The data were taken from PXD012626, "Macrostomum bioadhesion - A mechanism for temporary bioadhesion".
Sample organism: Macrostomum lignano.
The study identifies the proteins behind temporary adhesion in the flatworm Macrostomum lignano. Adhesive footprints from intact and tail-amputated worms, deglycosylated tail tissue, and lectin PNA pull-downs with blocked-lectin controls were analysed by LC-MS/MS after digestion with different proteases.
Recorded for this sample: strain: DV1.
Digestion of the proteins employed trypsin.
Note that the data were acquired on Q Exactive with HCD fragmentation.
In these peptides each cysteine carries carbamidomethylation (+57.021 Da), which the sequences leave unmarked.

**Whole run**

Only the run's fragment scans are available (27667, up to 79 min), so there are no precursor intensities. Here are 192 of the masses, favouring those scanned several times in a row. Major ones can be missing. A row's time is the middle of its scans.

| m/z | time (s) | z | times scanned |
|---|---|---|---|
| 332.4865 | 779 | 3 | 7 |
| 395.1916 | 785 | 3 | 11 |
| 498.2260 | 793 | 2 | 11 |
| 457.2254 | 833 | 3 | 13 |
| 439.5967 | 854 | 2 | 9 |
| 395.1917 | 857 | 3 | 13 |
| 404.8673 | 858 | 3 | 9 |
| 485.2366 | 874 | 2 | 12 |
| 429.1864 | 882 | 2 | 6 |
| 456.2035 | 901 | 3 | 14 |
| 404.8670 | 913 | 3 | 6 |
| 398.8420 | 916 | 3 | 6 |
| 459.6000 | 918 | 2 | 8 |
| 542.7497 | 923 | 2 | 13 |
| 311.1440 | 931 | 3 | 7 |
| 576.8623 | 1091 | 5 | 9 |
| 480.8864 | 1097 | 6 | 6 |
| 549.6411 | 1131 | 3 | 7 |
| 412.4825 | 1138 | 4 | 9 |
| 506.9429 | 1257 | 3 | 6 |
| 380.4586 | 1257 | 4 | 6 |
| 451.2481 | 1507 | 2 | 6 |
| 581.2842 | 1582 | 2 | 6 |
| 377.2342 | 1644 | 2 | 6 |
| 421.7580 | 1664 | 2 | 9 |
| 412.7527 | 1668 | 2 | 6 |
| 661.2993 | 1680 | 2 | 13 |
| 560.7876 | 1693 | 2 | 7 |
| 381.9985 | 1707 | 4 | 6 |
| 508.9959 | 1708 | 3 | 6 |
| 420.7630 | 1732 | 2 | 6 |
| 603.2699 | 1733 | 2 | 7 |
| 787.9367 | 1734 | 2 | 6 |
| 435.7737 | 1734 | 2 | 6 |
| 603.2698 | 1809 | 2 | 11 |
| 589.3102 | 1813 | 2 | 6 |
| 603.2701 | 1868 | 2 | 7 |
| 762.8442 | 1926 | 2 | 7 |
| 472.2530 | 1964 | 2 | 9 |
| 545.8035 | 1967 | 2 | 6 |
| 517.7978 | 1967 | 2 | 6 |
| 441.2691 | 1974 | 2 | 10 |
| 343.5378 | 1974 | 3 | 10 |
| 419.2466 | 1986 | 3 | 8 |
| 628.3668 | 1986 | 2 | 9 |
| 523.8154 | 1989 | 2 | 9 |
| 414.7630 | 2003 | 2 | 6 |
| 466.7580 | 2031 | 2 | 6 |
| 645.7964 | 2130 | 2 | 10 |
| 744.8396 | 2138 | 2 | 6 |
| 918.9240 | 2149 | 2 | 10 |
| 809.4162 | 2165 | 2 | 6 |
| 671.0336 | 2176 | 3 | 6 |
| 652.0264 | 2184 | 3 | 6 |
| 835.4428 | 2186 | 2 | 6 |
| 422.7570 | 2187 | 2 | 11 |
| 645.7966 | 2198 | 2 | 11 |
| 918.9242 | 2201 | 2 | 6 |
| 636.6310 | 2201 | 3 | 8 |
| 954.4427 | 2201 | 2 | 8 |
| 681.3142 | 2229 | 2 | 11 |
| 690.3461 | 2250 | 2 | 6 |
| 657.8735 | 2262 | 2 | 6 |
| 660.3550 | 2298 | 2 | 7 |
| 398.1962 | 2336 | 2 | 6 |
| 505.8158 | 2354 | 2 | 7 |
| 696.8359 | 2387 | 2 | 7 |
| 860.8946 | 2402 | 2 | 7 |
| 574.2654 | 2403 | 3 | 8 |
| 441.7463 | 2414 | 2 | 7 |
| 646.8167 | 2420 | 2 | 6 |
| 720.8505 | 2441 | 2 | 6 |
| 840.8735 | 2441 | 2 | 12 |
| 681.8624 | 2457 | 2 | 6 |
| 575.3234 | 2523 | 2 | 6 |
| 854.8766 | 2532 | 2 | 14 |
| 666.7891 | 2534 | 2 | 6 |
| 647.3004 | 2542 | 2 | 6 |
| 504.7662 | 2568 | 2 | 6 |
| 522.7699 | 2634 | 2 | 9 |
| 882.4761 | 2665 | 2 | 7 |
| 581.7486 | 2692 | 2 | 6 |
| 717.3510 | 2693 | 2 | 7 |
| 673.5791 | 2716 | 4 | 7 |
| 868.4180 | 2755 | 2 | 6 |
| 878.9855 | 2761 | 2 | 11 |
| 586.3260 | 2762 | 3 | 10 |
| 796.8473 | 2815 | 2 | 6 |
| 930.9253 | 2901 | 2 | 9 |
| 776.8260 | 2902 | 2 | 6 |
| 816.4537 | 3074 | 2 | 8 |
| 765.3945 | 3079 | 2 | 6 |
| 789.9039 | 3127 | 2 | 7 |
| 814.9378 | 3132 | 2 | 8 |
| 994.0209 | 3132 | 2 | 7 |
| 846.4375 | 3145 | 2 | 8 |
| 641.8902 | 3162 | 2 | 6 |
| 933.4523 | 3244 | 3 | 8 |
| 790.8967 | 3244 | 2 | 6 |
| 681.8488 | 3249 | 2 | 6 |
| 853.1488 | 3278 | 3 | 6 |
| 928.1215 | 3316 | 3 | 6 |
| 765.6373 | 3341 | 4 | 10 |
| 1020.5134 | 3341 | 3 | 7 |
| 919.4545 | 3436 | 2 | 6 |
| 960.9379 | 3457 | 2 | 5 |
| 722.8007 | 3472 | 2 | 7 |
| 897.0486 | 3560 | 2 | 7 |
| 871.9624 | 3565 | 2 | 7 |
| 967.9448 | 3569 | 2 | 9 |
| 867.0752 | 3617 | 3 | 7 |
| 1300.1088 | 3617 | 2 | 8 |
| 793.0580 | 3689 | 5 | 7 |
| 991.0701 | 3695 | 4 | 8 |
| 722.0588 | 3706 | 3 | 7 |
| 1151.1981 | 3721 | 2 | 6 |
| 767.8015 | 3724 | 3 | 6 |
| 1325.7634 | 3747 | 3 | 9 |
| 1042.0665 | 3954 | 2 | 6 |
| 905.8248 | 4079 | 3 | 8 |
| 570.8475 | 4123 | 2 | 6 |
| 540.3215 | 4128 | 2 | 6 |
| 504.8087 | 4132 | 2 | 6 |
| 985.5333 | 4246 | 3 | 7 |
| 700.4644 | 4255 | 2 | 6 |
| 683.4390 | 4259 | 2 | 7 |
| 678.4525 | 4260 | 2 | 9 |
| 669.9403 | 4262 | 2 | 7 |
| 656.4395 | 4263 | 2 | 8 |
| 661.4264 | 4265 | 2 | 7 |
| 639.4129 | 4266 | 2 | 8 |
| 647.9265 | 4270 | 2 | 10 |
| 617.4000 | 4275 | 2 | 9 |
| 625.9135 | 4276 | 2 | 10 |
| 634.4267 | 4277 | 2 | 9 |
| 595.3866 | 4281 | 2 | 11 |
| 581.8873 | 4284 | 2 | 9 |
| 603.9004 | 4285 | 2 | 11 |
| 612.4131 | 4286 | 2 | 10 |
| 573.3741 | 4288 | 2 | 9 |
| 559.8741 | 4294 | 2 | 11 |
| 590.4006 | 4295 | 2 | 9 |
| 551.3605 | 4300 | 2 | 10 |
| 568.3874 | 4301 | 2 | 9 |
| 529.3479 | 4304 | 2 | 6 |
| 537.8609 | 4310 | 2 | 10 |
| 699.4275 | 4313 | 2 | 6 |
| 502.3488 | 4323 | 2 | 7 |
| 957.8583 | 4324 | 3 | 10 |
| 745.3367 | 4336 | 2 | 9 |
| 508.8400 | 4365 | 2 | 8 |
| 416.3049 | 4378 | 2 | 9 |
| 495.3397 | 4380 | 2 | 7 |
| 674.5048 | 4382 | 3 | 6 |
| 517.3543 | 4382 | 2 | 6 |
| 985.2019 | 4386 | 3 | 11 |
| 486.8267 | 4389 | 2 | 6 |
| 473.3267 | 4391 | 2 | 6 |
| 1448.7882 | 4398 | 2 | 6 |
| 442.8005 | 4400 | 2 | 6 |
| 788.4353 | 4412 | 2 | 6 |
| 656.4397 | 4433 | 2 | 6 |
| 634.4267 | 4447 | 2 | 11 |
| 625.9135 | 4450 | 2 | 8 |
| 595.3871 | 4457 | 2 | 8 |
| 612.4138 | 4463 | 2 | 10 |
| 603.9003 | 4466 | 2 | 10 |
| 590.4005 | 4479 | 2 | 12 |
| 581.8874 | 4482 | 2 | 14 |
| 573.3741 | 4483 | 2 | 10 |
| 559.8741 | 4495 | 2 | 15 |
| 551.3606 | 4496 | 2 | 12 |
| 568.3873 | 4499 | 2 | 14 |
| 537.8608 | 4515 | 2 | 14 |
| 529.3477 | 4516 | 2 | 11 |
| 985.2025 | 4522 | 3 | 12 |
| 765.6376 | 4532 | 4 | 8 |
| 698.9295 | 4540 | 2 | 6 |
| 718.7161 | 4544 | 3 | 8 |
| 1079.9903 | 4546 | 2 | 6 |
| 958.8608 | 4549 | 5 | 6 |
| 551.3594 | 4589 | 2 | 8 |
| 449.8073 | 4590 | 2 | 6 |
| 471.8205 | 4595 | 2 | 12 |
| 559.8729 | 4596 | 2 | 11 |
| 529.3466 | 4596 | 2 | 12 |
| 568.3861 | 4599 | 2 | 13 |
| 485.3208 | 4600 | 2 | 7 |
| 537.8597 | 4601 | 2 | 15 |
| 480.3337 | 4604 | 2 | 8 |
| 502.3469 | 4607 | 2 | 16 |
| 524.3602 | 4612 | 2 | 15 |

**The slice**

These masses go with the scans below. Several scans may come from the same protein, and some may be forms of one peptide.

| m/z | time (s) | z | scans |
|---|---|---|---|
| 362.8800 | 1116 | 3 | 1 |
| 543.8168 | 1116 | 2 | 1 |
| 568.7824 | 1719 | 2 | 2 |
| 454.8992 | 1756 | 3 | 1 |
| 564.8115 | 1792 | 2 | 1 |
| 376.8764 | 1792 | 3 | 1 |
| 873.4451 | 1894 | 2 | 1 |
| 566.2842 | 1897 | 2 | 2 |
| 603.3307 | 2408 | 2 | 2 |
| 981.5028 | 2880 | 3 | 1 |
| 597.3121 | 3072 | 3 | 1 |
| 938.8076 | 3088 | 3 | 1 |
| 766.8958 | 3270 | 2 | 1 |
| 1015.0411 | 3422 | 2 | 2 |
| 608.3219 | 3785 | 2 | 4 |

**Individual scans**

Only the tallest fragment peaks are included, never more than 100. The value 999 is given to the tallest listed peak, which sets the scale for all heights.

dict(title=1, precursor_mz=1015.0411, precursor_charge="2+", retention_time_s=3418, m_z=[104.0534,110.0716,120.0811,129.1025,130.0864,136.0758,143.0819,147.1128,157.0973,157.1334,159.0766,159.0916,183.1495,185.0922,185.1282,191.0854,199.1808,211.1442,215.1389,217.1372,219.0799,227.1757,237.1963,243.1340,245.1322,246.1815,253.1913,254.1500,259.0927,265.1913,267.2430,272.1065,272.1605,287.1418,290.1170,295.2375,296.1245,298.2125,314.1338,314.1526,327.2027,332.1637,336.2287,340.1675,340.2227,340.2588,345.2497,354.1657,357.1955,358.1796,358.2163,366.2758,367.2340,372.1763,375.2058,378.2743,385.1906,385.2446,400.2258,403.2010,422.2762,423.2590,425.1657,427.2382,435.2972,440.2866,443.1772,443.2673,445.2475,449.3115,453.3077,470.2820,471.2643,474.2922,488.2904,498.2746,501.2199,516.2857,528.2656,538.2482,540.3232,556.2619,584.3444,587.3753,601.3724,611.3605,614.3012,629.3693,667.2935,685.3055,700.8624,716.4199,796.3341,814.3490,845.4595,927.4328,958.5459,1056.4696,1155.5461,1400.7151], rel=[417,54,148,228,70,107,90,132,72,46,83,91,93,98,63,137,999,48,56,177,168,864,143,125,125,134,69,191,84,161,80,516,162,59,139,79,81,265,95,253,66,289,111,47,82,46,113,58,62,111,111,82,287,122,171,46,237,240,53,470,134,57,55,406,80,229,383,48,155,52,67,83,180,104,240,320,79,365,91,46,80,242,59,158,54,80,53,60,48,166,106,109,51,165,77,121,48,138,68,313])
Plausible peptides:
  LLASMLPSEEIEELEVVK [secure, 99%]
Source protein: Spectrin beta chain (BOX15_Mlig013263g1, A0A267FG89)
Assignments: 104.0534 imm. M; 129.1025 y1-H2O; 130.0864 y1-NH3; 147.1128 y1; 199.1808 a2; 227.1757 b2; 246.1815 y2; 254.1500 internal LAS-H2O; 272.1065 internal ASM-H2O; 272.1605 internal LAS; 290.1170 internal ASM; 296.1245 internal PSE-H2O; 298.2125 b3; 314.1338 internal PSE; 314.1526 internal SML-H2O; 332.1637 internal SML; 345.2497 y3; 354.1657 internal EEI-H2O; 367.2340 b4-H2O; 372.1763 internal EEI; 385.2446 b4; 403.2010 internal LASM; 443.1772 internal PSEE; 474.2922 y4; 488.2904 a5; 498.2746 b5-H2O; 501.2199 internal EEIE; 516.2857 b5; 556.2619 internal PSEEI; 587.3753 y5; 601.3724 a6; 611.3605 b6-H2O; 629.3693 b6; 685.3055 internal PSEEIE; 700.8624 y12²⁺; 716.4199 y6; 845.4595 y7; 958.5459 y8; 1400.7151 y12

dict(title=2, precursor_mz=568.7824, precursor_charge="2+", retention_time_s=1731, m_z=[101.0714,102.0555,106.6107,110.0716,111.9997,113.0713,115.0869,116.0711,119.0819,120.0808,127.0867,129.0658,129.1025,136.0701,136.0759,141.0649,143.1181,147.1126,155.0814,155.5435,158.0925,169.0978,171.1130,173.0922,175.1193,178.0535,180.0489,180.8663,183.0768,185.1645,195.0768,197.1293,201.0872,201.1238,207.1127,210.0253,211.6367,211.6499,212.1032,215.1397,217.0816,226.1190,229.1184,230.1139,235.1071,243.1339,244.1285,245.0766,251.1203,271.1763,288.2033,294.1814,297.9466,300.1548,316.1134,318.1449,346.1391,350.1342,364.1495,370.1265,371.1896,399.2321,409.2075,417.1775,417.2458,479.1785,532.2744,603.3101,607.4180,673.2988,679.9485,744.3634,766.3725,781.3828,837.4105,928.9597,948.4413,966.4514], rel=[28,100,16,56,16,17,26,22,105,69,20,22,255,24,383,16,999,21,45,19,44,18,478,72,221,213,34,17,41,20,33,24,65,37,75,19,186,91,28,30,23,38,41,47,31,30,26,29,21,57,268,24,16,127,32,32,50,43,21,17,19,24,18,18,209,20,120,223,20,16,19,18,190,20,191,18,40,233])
Plausible peptides:
  AVEAYADEIR [secure, 99%]
Source protein: Spectrin beta chain (BOX15_Mlig013263g1, A0A267FG89)
Assignments: 102.0555 imm. E; 136.0759 imm. Y; 143.1181 a2; 158.0925 y1-NH3; 171.1130 b2; 173.0922 internal EA-CO; 175.1193 y1; 183.0768 internal EA-H2O; 201.0872 internal EA; 201.1238 internal VE-CO; 207.1127 internal AY-CO; 215.1397 internal EI-CO; 217.0816 internal DE-CO; 229.1184 internal VE; 235.1071 internal AY; 243.1339 internal EI; 245.0766 internal DE; 271.1763 y2-NH3; 288.2033 y2; 300.1548 b3; 316.1134 internal ADE; 346.1391 internal EAY-H2O; 350.1342 internal YAD; 364.1495 internal EAY; 371.1896 b4; 399.2321 y3-H2O; 417.2458 y3; 479.1785 internal YADE; 532.2744 y4; 603.3101 y5; 766.3725 y6; 837.4105 y7; 948.4413 y8-H2O; 966.4514 y8

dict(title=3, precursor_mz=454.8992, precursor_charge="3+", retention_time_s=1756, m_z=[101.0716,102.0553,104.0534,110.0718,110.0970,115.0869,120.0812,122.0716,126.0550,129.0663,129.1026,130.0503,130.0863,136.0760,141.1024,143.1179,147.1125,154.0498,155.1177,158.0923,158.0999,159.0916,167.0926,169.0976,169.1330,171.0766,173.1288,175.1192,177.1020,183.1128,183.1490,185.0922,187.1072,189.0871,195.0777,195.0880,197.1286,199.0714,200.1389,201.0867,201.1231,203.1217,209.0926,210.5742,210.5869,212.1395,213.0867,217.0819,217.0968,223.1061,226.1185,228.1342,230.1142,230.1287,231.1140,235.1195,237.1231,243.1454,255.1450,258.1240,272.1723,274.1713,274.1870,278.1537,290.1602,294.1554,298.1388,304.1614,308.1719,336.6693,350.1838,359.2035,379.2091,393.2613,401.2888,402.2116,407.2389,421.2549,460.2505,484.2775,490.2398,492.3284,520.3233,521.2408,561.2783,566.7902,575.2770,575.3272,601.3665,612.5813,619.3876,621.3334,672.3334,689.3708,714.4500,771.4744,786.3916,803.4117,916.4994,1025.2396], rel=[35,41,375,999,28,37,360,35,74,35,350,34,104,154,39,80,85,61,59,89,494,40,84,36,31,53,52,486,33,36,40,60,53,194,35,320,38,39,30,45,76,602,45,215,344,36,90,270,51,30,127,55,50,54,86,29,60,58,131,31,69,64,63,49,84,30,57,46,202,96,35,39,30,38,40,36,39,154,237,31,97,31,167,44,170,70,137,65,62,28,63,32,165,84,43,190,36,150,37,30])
Plausible peptides:
  MVSEINKAWER [secure, 99%]
Source protein: Spectrin beta chain (BOX15_Mlig013263g1, A0A267FG89)
Assignments: 102.0553 imm. E; 104.0534 imm. M; 158.0923 y1-NH3; 159.0916 imm. W; 175.1192 y1; 203.1217 a2; 231.1140 b2; 304.1614 y2; 402.2116 y6²⁺; 490.2398 y3; 561.2783 y4; 566.7902 y9²⁺; 689.3708 y5; 786.3916 y6-NH3; 803.4117 y6; 916.4994 y7

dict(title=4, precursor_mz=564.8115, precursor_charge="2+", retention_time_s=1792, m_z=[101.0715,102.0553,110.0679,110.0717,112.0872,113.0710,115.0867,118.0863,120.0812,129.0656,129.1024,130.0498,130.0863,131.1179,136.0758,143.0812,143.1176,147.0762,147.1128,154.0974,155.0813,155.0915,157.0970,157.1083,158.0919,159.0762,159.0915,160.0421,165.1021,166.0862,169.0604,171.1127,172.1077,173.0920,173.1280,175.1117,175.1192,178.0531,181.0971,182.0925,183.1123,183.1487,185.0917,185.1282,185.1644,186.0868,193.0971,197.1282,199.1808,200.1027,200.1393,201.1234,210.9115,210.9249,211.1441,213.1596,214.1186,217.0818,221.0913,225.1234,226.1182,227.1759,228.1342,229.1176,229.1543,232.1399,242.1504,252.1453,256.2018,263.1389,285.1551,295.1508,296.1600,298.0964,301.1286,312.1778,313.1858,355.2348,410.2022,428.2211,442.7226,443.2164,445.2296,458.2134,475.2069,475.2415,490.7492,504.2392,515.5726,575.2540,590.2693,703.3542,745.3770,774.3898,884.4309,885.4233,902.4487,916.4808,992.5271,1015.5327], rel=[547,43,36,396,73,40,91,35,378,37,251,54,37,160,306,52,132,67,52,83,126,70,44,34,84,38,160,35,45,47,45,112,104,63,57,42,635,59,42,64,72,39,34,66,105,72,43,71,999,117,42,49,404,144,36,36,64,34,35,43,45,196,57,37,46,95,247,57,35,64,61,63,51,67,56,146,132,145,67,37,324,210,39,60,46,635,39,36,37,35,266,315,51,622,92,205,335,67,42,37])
Plausible peptides:
  LLQALDYHR [secure, 99%]
Source protein: Spectrin beta chain (BOX15_Mlig013263g1, A0A267FG89)
Assignments: 101.0715 imm. Q; 110.0717 imm. H; 112.0872 imm. R-NH3; 136.0758 imm. Y; 157.1083 y1-H2O; 158.0919 y1-NH3; 172.1077 internal QA-CO; 175.1192 y1; 185.1282 internal AL; 199.1808 a2; 200.1027 internal QA; 201.1234 internal LD-CO; 227.1759 b2; 229.1176 internal LD; 242.1504 internal LQ; 295.1508 y2-NH3; 301.1286 internal YH; 312.1778 y2; 313.1858 internal LQA; 355.2348 b3; 442.7226 y7-H2O²⁺; 443.2164 y7-NH3²⁺; 458.2134 y3-NH3; 475.2415 y3; 590.2693 y4; 703.3542 y5; 774.3898 y6; 884.4309 y7-H2O; 885.4233 y7-NH3; 902.4487 y7; 1015.5327 y8

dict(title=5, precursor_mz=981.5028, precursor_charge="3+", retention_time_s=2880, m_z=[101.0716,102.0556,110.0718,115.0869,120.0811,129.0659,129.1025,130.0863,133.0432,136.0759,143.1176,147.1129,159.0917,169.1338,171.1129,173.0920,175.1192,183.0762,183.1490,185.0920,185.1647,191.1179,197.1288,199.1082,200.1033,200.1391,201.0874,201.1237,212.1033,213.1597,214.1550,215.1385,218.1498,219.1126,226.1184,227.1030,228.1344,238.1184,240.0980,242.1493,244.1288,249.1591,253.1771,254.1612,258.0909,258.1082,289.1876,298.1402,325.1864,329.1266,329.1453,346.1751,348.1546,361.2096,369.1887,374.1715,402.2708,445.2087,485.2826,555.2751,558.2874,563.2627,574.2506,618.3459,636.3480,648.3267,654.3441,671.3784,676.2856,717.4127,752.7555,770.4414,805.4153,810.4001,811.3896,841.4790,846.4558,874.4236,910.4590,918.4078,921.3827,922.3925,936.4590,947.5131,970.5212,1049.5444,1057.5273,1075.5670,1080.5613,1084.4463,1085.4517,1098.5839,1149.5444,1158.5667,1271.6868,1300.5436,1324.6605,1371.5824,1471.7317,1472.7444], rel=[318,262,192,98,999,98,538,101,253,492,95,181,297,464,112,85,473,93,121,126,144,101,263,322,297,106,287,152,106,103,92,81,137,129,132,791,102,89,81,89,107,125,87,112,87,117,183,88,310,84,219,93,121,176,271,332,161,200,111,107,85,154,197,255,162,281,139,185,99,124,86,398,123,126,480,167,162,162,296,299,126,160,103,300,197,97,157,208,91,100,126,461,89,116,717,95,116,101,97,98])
Plausible peptides:
  KTAEQLVAEQPEFAEPVQTEVSELAAK [secure, 99%]
Source protein: Spectrin beta chain (BOX15_Mlig013263g1, A0A267FG89)
Assignments: 101.0716 imm. Q; 102.0556 imm. E; 120.0811 imm. F; 129.1025 y1-H2O; 130.0863 y1-NH3; 147.1129 y1; 200.1391 y2-H2O; 201.1237 y2-NH3; 218.1498 y2; 289.1876 y3; 298.1402 internal AEP; 325.1864 internal PVQ; 329.1453 internal AEQ; 348.1546 internal EFA; 374.1715 internal PEF; 402.2708 y4; 445.2087 internal PEFA; 555.2751 internal PVQTE; 558.2874 b5; 574.2506 internal PEFAE; 618.3459 y6; 636.3480 y12²⁺; 654.3441 b6-NH3; 671.3784 b6; 717.4127 y7; 770.4414 b7; 841.4790 b8; 846.4558 y8; 947.5131 y9; 970.5212 b9; 1075.5670 y10; 1080.5613 b10-H2O; 1098.5839 b10; 1271.6868 y12; 1324.6605 b12; 1471.7317 b13; 1472.7444 b13 M+1

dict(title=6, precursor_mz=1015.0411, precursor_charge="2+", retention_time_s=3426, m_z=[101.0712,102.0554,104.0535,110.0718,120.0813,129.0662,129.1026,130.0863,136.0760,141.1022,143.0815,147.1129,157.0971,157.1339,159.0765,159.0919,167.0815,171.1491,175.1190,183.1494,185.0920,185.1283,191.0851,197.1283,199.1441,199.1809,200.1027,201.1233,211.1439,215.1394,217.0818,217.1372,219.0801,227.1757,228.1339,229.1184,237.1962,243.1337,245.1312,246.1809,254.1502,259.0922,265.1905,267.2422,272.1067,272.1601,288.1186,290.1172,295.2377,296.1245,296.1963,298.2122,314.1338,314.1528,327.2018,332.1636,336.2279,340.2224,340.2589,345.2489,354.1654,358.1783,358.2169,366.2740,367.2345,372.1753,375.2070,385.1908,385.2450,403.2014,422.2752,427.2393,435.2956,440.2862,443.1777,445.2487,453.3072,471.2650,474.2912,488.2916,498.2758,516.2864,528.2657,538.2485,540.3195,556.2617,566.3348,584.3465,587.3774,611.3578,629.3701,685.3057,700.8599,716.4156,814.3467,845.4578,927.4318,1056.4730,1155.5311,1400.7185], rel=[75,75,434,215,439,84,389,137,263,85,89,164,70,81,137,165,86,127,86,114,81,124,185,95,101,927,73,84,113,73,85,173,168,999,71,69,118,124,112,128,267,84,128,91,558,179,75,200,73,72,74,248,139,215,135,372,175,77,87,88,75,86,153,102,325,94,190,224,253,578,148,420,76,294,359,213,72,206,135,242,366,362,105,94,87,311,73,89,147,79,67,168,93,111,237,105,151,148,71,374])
Same precursor as scan 1 and at about the same time. The peaks in common include scan 1's y2, y3, y4, y5, y6, y7, y12 and y12²⁺.
Plausible peptides:
  LLASMLPSEEIEELEVVK [secure, 99%]
Source protein: Spectrin beta chain (BOX15_Mlig013263g1, A0A267FG89)
Assignments: 102.0554 imm. E; 104.0535 imm. M; 129.1026 y1-H2O; 130.0863 y1-NH3; 147.1129 y1; 199.1809 a2; 227.1757 b2; 246.1809 y2; 254.1502 internal LAS-H2O; 272.1067 internal ASM-H2O; 272.1601 internal LAS; 290.1172 internal ASM; 296.1245 internal PSE-H2O; 298.2122 b3; 314.1338 internal PSE; 314.1528 internal SML-H2O; 332.1636 internal SML; 345.2489 y3; 354.1654 internal EEI-H2O; 367.2345 b4-H2O; 372.1753 internal EEI; 385.2450 b4; 403.2014 internal LASM; 443.1777 internal PSEE; 474.2912 y4; 488.2916 a5; 498.2758 b5-H2O; 516.2864 b5; 556.2617 internal PSEEI; 587.3774 y5; 611.3578 b6-H2O; 629.3701 b6; 685.3057 internal PSEEIE; 700.8599 y12²⁺; 716.4156 y6; 845.4578 y7; 1400.7185 y12

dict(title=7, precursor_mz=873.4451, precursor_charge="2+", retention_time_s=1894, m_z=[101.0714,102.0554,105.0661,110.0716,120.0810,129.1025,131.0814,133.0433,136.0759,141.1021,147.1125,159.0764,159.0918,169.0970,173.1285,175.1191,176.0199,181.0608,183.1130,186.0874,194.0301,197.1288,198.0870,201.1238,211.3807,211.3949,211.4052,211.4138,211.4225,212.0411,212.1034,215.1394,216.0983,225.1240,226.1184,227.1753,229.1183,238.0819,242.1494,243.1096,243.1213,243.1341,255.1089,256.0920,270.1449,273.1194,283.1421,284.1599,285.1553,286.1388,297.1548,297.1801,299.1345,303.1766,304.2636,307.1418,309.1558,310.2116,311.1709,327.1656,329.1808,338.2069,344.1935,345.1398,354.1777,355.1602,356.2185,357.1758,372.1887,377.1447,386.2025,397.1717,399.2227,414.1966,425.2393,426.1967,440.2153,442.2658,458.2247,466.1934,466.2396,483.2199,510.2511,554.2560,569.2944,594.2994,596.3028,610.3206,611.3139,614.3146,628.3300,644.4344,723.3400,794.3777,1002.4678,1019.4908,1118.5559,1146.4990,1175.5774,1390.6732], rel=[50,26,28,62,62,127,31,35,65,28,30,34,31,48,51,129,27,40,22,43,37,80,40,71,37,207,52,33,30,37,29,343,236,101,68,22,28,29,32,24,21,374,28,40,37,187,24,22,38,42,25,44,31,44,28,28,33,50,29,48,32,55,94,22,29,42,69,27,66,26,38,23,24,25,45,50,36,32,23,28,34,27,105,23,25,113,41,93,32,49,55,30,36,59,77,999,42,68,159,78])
Plausible peptides:
  ELISQGVPQAEQYQR [secure, 99%]
Source protein: Spectrin beta chain (BOX15_Mlig013263g1, A0A267FG89)
Assignments: 101.0714 imm. Q; 102.0554 a1; 136.0759 imm. Y; 173.1285 internal IS-CO; 175.1191 y1; 183.1130 internal IS-H2O; 186.0874 internal QG; 197.1288 internal VP; 198.0870 internal SQ-H2O; 201.1238 internal IS; 215.1394 a2; 216.0983 internal SQ; 225.1240 b2-H2O; 226.1184 internal PQ; 227.1753 internal LI; 243.1341 b2; 255.1089 internal SQG-H2O; 273.1194 internal SQG; 285.1553 internal QGV; 297.1548 internal PQA; 303.1766 y2; 311.1709 internal ISQ-H2O; 329.1808 internal ISQ; 338.2069 b3-H2O; 356.2185 b3; 372.1887 internal SQGV; 386.2025 internal ISQG; 425.2393 b4-H2O; 426.1967 internal PQAE; 442.2658 internal LISQ; 466.2396 y3; 510.2511 y8²⁺; 554.2560 internal PQAEQ; 594.2994 y4; 610.3206 b6-H2O; 628.3300 b6; 723.3400 y5; 794.3777 y6; 1002.4678 y8-NH3; 1019.4908 y8; 1118.5559 y9; 1175.5774 y10; 1390.6732 y12

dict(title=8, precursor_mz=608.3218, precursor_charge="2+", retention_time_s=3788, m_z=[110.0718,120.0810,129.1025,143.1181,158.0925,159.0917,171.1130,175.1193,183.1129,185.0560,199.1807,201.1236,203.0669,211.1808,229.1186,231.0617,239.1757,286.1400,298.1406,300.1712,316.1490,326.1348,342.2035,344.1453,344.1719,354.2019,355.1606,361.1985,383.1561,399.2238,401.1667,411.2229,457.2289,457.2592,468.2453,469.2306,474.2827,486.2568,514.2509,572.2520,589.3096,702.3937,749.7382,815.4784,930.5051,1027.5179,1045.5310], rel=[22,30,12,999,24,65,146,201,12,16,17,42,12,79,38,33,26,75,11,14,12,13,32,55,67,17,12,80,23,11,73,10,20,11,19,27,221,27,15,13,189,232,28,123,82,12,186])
Plausible peptides:
  GIDDLLDLWR [secure, 99%]
Source protein: Spectrin beta chain (BOX15_Mlig013263g1, A0A267FG89)
Assignments: 143.1181 a2; 158.0925 y1-NH3; 159.0917 imm. W; 171.1130 b2; 175.1193 y1; 201.1236 internal ID-CO; 203.0669 internal DD-CO; 229.1186 internal ID; 231.0617 internal DD; 286.1400 b3; 300.1712 internal LW; 342.2035 internal DLL; 344.1453 internal IDD; 344.1719 y2-NH3; 361.1985 y2; 383.1561 b4-H2O; 401.1667 b4; 457.2289 internal IDDL; 457.2592 y3-NH3; 474.2827 y3; 486.2568 a5; 514.2509 b5; 589.3096 y4; 702.3937 y5; 815.4784 y6; 930.5051 y7; 1027.5179 y8-H2O; 1045.5310 y8

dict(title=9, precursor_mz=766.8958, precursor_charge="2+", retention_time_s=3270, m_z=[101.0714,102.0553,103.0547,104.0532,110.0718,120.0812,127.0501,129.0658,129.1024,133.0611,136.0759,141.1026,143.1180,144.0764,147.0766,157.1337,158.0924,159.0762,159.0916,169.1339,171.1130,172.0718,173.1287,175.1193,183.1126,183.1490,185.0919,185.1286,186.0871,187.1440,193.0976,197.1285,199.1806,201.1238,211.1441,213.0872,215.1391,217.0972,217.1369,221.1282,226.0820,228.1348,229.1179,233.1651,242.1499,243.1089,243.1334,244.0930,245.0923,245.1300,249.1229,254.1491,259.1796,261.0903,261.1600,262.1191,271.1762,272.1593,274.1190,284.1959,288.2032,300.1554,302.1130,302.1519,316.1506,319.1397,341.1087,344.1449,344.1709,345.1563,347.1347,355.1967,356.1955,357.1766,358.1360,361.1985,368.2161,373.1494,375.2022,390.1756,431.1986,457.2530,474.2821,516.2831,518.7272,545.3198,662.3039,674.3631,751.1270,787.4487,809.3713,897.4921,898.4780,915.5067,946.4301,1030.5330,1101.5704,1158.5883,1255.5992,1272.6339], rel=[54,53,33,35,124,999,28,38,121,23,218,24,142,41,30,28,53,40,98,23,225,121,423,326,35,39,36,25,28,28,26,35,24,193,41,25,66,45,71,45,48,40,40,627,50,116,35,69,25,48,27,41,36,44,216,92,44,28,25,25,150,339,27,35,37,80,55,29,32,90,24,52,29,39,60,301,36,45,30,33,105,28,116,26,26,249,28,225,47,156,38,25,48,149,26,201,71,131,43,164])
Plausible peptides:
  LFNGADQLEAWIR [secure, 99%]
Source protein: Spectrin beta chain (BOX15_Mlig013263g1, A0A267FG89)
Assignments: 101.0714 imm. Q; 102.0553 imm. E; 120.0812 imm. F; 129.0658 internal GA; 144.0764 internal NG-CO; 158.0924 y1-NH3; 159.0916 imm. W; 172.0718 internal NG; 175.1193 y1; 215.1391 internal LE-CO; 233.1651 a2; 242.1499 internal QL; 243.1089 internal NGA; 243.1334 internal LE; 244.0930 internal DQ; 261.1600 b2; 262.1191 internal FN; 271.1762 y2-NH3; 288.2032 y2; 319.1397 internal FNG; 357.1766 internal DQL; 358.1360 internal NGAD; 375.2022 b3; 390.1756 internal FNGA; 457.2530 y3-NH3; 474.2821 y3; 545.3198 y4; 674.3631 y5; 787.4487 y6; 897.4921 y7-H2O; 898.4780 y7-NH3; 915.5067 y7; 1030.5330 y8; 1101.5704 y9; 1158.5883 y10; 1255.5992 y11-NH3; 1272.6339 y11

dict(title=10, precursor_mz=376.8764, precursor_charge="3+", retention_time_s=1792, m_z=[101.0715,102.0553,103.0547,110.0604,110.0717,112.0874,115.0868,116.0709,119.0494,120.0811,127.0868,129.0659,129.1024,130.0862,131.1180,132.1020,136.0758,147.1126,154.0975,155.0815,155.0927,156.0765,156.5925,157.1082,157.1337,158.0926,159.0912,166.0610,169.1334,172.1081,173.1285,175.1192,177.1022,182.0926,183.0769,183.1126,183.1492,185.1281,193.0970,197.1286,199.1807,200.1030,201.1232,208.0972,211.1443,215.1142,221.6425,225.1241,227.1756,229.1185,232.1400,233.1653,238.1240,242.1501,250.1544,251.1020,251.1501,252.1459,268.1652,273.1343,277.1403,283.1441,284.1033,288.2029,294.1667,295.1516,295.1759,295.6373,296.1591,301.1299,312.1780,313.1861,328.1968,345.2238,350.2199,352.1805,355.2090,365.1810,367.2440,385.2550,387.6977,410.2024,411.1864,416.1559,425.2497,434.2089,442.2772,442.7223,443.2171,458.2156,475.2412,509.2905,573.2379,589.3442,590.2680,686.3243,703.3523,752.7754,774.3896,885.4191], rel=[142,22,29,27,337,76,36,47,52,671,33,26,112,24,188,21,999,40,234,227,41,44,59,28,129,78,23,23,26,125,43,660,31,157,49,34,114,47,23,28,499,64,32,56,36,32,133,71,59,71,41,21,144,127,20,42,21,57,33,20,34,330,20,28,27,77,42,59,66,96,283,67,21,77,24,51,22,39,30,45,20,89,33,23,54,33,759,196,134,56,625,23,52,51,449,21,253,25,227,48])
Same neutral mass as scan 4, in a different charge state and at about the same time. The peaks in common include scan 4's b2, y1, y2, y3, y4, y5 and y6.
Plausible peptides:
  LLQALDYHR [secure, 99%]
Source protein: Spectrin beta chain (BOX15_Mlig013263g1, A0A267FG89)
Assignments: 101.0715 imm. Q; 110.0717 imm. H; 112.0874 imm. R-NH3; 136.0758 imm. Y; 156.5925 y2²⁺; 157.1082 y1-H2O; 157.1337 internal AL-CO; 158.0926 y1-NH3; 172.1081 internal QA-CO; 175.1192 y1; 185.1281 internal AL; 199.1807 a2; 200.1030 internal QA; 201.1232 internal LD-CO; 227.1756 b2; 229.1185 internal LD; 238.1240 y3²⁺; 242.1501 internal LQ; 273.1343 internal YH-CO; 294.1667 y2-H2O; 295.1516 y2-NH3; 295.6373 y4²⁺; 301.1299 internal YH; 312.1780 y2; 313.1861 internal LQA; 352.1805 y5²⁺; 387.6977 y6²⁺; 416.1559 internal DYH; 442.7223 y7-H2O²⁺; 443.2171 y7-NH3²⁺; 458.2156 y3-NH3; 475.2412 y3; 573.2379 y4-NH3; 590.2680 y4; 686.3243 y5-NH3; 703.3523 y5; 774.3896 y6; 885.4191 y7-NH3

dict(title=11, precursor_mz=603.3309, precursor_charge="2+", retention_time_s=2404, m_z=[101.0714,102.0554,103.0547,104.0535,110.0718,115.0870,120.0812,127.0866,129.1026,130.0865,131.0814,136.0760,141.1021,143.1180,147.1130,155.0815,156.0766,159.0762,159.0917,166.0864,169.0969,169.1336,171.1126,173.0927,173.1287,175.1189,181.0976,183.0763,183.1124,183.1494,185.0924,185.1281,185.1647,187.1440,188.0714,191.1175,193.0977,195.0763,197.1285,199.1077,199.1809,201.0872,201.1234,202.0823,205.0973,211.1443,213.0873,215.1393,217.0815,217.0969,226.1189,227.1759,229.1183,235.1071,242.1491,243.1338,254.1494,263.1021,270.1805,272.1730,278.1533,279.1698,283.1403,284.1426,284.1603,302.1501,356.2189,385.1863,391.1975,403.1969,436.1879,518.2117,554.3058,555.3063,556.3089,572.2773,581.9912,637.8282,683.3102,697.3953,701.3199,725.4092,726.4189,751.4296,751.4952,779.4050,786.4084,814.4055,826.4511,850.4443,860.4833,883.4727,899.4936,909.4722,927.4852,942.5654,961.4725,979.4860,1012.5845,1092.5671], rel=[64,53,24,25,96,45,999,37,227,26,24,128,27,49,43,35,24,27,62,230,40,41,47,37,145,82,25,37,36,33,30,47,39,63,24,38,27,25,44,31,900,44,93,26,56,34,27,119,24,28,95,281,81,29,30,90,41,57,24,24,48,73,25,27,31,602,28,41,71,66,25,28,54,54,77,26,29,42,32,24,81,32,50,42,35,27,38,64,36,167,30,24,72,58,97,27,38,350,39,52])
Plausible peptides:
  LLEANRETIF [secure, 99%]
Source protein: Spectrin beta chain (BOX15_Mlig013263g1, A0A267FG89)
Assignments: 102.0554 imm. E; 120.0812 imm. F; 166.0864 y1; 173.0927 internal EA-CO; 183.0763 internal EA-H2O; 187.1440 internal TI-CO; 197.1285 internal TI-H2O; 199.1809 a2; 201.0872 internal EA; 215.1393 internal TI; 227.1759 b2; 243.1338 internal LE; 279.1698 y2; 356.2189 b3; 697.3953 b6; 779.4050 y6; 826.4511 b7; 850.4443 y7; 899.4936 a8; 909.4722 b8-H2O; 927.4852 b8; 961.4725 y8-H2O; 979.4860 y8; 1092.5671 y9

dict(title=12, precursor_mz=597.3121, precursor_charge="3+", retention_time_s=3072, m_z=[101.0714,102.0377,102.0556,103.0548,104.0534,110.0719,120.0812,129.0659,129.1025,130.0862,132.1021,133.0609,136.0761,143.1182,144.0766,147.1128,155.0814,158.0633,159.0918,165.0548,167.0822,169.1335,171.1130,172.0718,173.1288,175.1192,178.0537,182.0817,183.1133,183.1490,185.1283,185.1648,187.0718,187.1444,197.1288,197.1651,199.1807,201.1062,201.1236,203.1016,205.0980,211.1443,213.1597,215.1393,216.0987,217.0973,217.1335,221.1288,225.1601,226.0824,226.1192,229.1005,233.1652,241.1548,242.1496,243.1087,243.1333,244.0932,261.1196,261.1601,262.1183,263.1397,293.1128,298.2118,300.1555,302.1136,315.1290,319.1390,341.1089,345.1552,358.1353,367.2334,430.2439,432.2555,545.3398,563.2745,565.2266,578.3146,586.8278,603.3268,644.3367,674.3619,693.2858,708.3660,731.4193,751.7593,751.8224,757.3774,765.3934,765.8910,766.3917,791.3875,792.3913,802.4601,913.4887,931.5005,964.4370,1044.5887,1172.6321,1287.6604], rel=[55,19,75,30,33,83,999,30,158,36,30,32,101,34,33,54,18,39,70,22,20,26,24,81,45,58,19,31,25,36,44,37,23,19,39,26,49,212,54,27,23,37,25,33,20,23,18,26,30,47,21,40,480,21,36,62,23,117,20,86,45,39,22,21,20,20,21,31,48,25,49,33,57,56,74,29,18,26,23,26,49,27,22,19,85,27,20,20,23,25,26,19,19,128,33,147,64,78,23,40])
Relative to scan 9, this peptide measures about 257.14 Da heavier. Recurring here: scan 9's b2. Moved by the same mass: that scan's y1 to 432.2555 (y3 here), y2 to 545.3398 (y4 here), y3 to 731.4193 (y5 here), y4 to 802.4601 (y6 here), y5 to 931.5005 (y7 here).
Plausible peptides:
  LFNGADQLEAWIREK [secure, 99%]
Source protein: Spectrin beta chain (BOX15_Mlig013263g1, A0A267FG89)
Assignments: 101.0714 imm. Q; 102.0556 imm. E; 120.0812 imm. F; 129.0659 internal GA; 129.1025 y1-H2O; 130.0862 y1-NH3; 144.0766 internal NG-CO; 147.1128 y1; 159.0918 imm. W; 172.0718 internal NG; 187.0718 internal AD; 215.1393 internal LE-CO; 216.0987 internal DQ-CO; 233.1652 a2; 242.1496 internal QL; 243.1087 internal NGA; 243.1333 internal LE; 244.0932 internal DQ; 261.1601 b2; 262.1183 internal FN; 315.1290 internal ADQ; 319.1390 internal FNG; 358.1353 internal NGAD; 432.2555 y3; 545.3398 y4; 578.3146 y9-NH3²⁺; 586.8278 y9²⁺; 644.3367 y10²⁺; 708.3660 y12²⁺; 731.4193 y5; 765.3934 y13²⁺; 765.8910 y13²⁺ M+1; 766.3917 y13²⁺ M+2; 802.4601 y6; 913.4887 y7-H2O; 931.5005 y7; 1044.5887 y8; 1172.6321 y9; 1287.6604 y10

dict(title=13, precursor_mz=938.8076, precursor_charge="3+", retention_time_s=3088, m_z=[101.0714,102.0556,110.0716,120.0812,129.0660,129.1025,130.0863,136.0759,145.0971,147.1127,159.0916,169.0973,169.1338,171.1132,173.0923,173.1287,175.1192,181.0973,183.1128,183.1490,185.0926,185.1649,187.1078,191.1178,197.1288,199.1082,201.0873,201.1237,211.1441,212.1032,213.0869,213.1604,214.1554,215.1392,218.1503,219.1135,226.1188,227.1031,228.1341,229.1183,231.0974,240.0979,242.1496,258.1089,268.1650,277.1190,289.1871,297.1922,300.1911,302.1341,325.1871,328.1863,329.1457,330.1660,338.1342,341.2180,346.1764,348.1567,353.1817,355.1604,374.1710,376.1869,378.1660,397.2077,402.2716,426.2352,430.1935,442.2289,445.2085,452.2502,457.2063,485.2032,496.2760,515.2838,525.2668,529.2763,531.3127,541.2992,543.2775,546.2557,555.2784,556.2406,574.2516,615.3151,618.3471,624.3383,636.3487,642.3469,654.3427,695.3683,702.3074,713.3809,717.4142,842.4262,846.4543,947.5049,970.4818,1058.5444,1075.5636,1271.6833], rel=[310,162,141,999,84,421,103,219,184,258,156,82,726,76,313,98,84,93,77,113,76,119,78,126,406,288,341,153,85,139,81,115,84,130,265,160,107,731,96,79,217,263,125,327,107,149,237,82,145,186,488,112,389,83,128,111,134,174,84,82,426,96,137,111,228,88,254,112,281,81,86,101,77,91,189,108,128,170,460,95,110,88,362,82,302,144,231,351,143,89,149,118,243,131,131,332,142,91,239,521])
Against scan 5, this peptide measures about 128.09 Da lighter. Shared peaks include scan 5's y4, y6, y7, y8, y9, y10, y12 and y12²⁺. Shifted by that mass: that scan's b5 to 430.1935 (b4 here), b7 to 642.3469 (b6 here), b8 to 713.3809 (b7 here), b9 to 842.4262 (b8 here), b10 to 970.4818 (b9 here).
Plausible peptides:
  TAEQLVAEQPEFAEPVQTEVSELAAK [secure, 99%]
Source protein: Spectrin beta chain (BOX15_Mlig013263g1, A0A267FG89)
Assignments: 101.0714 imm. Q; 102.0556 imm. E; 120.0812 imm. F; 129.1025 y1-H2O; 130.0863 y1-NH3; 145.0971 y3²⁺; 147.1127 y1; 173.0923 b2; 201.1237 y2-NH3; 218.1503 y2; 289.1871 y3; 302.1341 b3; 325.1871 internal PVQ; 329.1457 internal AEQ; 330.1660 internal TEV; 341.2180 internal QLV; 348.1567 internal EFA; 355.1604 internal EQP; 374.1710 internal PEF; 397.2077 internal AEPV; 402.2716 y4; 426.2352 internal PVQT; 430.1935 b4; 442.2289 internal AEQL; 445.2085 internal PEFA; 515.2838 a5; 525.2668 b5-H2O; 529.2763 y10-H2O²⁺; 531.3127 y5; 543.2775 b5; 555.2784 internal PVQTE; 574.2516 internal PEFAE; 618.3471 y6; 624.3383 b6-H2O; 636.3487 y12²⁺; 642.3469 b6; 654.3427 internal PVQTEV; 695.3683 b7-H2O; 713.3809 b7; 717.4142 y7; 842.4262 b8; 846.4543 y8; 947.5049 y9; 970.4818 b9; 1058.5444 y10-NH3; 1075.5636 y10; 1271.6833 y12

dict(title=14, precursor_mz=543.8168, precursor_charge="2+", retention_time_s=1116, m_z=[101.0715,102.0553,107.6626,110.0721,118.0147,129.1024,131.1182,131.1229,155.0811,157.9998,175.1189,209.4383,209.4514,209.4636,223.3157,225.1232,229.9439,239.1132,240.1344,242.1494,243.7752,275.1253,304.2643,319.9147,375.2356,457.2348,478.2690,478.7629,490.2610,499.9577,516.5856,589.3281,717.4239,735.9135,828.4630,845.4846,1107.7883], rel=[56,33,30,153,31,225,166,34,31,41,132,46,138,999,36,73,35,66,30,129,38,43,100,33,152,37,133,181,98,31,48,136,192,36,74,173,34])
Plausible peptides:
  IQQKVDSIR [secure, 99%]
Source protein: Spectrin beta chain (BOX15_Mlig013263g1, A0A267FG89)
Assignments: 101.0715 imm. Q; 175.1189 y1; 225.1232 b2-NH3; 242.1494 b2; 375.2356 y3; 478.2690 y8-H2O²⁺; 478.7629 y8-NH3²⁺; 490.2610 y4; 589.3281 y5; 717.4239 y6; 828.4630 y7-NH3; 845.4846 y7

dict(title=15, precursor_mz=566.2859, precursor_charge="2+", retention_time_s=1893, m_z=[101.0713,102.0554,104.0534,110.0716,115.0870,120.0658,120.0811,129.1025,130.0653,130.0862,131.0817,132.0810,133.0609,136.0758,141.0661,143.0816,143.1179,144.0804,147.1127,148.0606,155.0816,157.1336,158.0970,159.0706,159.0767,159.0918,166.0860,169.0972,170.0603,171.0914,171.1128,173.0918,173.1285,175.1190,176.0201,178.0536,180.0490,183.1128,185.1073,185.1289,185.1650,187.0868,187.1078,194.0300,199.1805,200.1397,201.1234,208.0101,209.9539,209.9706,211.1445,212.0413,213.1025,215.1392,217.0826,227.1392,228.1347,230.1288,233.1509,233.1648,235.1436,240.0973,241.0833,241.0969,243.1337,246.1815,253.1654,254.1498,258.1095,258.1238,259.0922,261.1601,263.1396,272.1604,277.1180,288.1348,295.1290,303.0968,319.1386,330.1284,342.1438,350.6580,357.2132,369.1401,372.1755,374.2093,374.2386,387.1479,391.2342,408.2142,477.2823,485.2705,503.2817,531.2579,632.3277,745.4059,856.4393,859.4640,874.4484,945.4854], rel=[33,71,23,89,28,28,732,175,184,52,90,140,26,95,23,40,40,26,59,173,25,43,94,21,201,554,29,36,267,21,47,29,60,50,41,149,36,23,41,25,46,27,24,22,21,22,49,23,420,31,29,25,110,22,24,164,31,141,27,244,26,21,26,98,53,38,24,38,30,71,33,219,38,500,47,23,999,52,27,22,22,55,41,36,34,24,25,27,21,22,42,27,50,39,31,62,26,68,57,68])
Plausible peptides:
  WAELEEQVK [secure, 99%]
Source protein: Spectrin beta chain (BOX15_Mlig013263g1, A0A267FG89)
Assignments: 101.0713 imm. Q; 102.0554 imm. E; 129.1025 y1-H2O; 130.0862 y1-NH3; 147.1127 y1; 159.0918 imm. W; 230.1288 a2; 246.1815 y2; 258.1238 b2; 357.2132 y3-NH3; 374.2386 y3; 485.2705 y4-H2O; 503.2817 y4; 632.3277 y5; 745.4059 y6; 856.4393 y7-H2O; 874.4484 y7; 945.4854 y8

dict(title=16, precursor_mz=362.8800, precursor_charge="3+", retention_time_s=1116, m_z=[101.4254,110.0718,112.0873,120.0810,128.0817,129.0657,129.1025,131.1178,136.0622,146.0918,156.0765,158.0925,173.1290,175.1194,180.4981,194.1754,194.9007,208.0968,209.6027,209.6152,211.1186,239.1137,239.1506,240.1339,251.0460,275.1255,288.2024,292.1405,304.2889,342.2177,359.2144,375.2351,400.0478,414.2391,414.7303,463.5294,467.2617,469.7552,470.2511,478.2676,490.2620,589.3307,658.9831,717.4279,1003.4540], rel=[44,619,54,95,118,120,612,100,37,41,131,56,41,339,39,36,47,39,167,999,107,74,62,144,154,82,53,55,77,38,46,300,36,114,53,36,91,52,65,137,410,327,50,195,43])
The same neutral mass as scan 14, at another charge and at about the same time. Shared peaks include that scan's y1, y3, y4, y5 and y6.
Plausible peptides:
  IQQKVDSIR [secure, 99%]
Source protein: Spectrin beta chain (BOX15_Mlig013263g1, A0A267FG89)
Assignments: 112.0873 imm. R-NH3; 158.0925 y1-NH3; 175.1194 y1; 288.2024 y2; 342.2177 a3; 359.2144 y6²⁺; 375.2351 y3; 414.2391 y7-H2O²⁺; 414.7303 y7-NH3²⁺; 478.2676 y8-H2O²⁺; 490.2620 y4; 589.3307 y5; 717.4279 y6

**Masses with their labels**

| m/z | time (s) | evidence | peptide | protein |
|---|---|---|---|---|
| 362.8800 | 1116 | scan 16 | IQQKVDSIR | Spectrin beta chain (A0A267FG89) |
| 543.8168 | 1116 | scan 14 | IQQKVDSIR | Spectrin beta chain (A0A267FG89) |
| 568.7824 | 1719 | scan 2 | AVEAYADEIR | Spectrin beta chain (A0A267FG89) |
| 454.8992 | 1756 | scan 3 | MVSEINKAWER | Spectrin beta chain (A0A267FG89) |
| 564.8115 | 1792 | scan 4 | LLQALDYHR | Spectrin beta chain (A0A267FG89) |
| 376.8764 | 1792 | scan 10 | LLQALDYHR | Spectrin beta chain (A0A267FG89) |
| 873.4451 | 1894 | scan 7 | ELISQGVPQAEQYQR | Spectrin beta chain (A0A267FG89) |
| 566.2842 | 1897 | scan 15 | WAELEEQVK | Spectrin beta chain (A0A267FG89) |
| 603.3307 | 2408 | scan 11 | LLEANRETIF | Spectrin beta chain (A0A267FG89) |
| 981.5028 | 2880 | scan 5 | KTAEQLVAEQPEFAEPVQTEVSELAAK | Spectrin beta chain (A0A267FG89) |
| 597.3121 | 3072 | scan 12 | LFNGADQLEAWIREK | Spectrin beta chain (A0A267FG89) |
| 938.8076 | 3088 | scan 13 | TAEQLVAEQPEFAEPVQTEVSELAAK | Spectrin beta chain (A0A267FG89) |
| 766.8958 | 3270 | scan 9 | LFNGADQLEAWIR | Spectrin beta chain (A0A267FG89) |
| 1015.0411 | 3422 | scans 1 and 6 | LLASMLPSEEIEELEVVK | Spectrin beta chain (A0A267FG89) |
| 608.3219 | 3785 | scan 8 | GIDDLLDLWR | Spectrin beta chain (A0A267FG89) |

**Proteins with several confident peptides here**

- Scans 1, 2, 3, 4, 5, 6, 7, 8, 9, 10, 11, 12, 13, 14, 15 and 16: 13 peptides of Spectrin beta chain (BOX15_Mlig013263g1, A0A267FG89). These scans cover residues 387-397, 744-752, 858-872, 875-892, 1251-1259, 1340-1375, 1381-1390, 1557-1581 and 1647-1656 of its 2334 residues.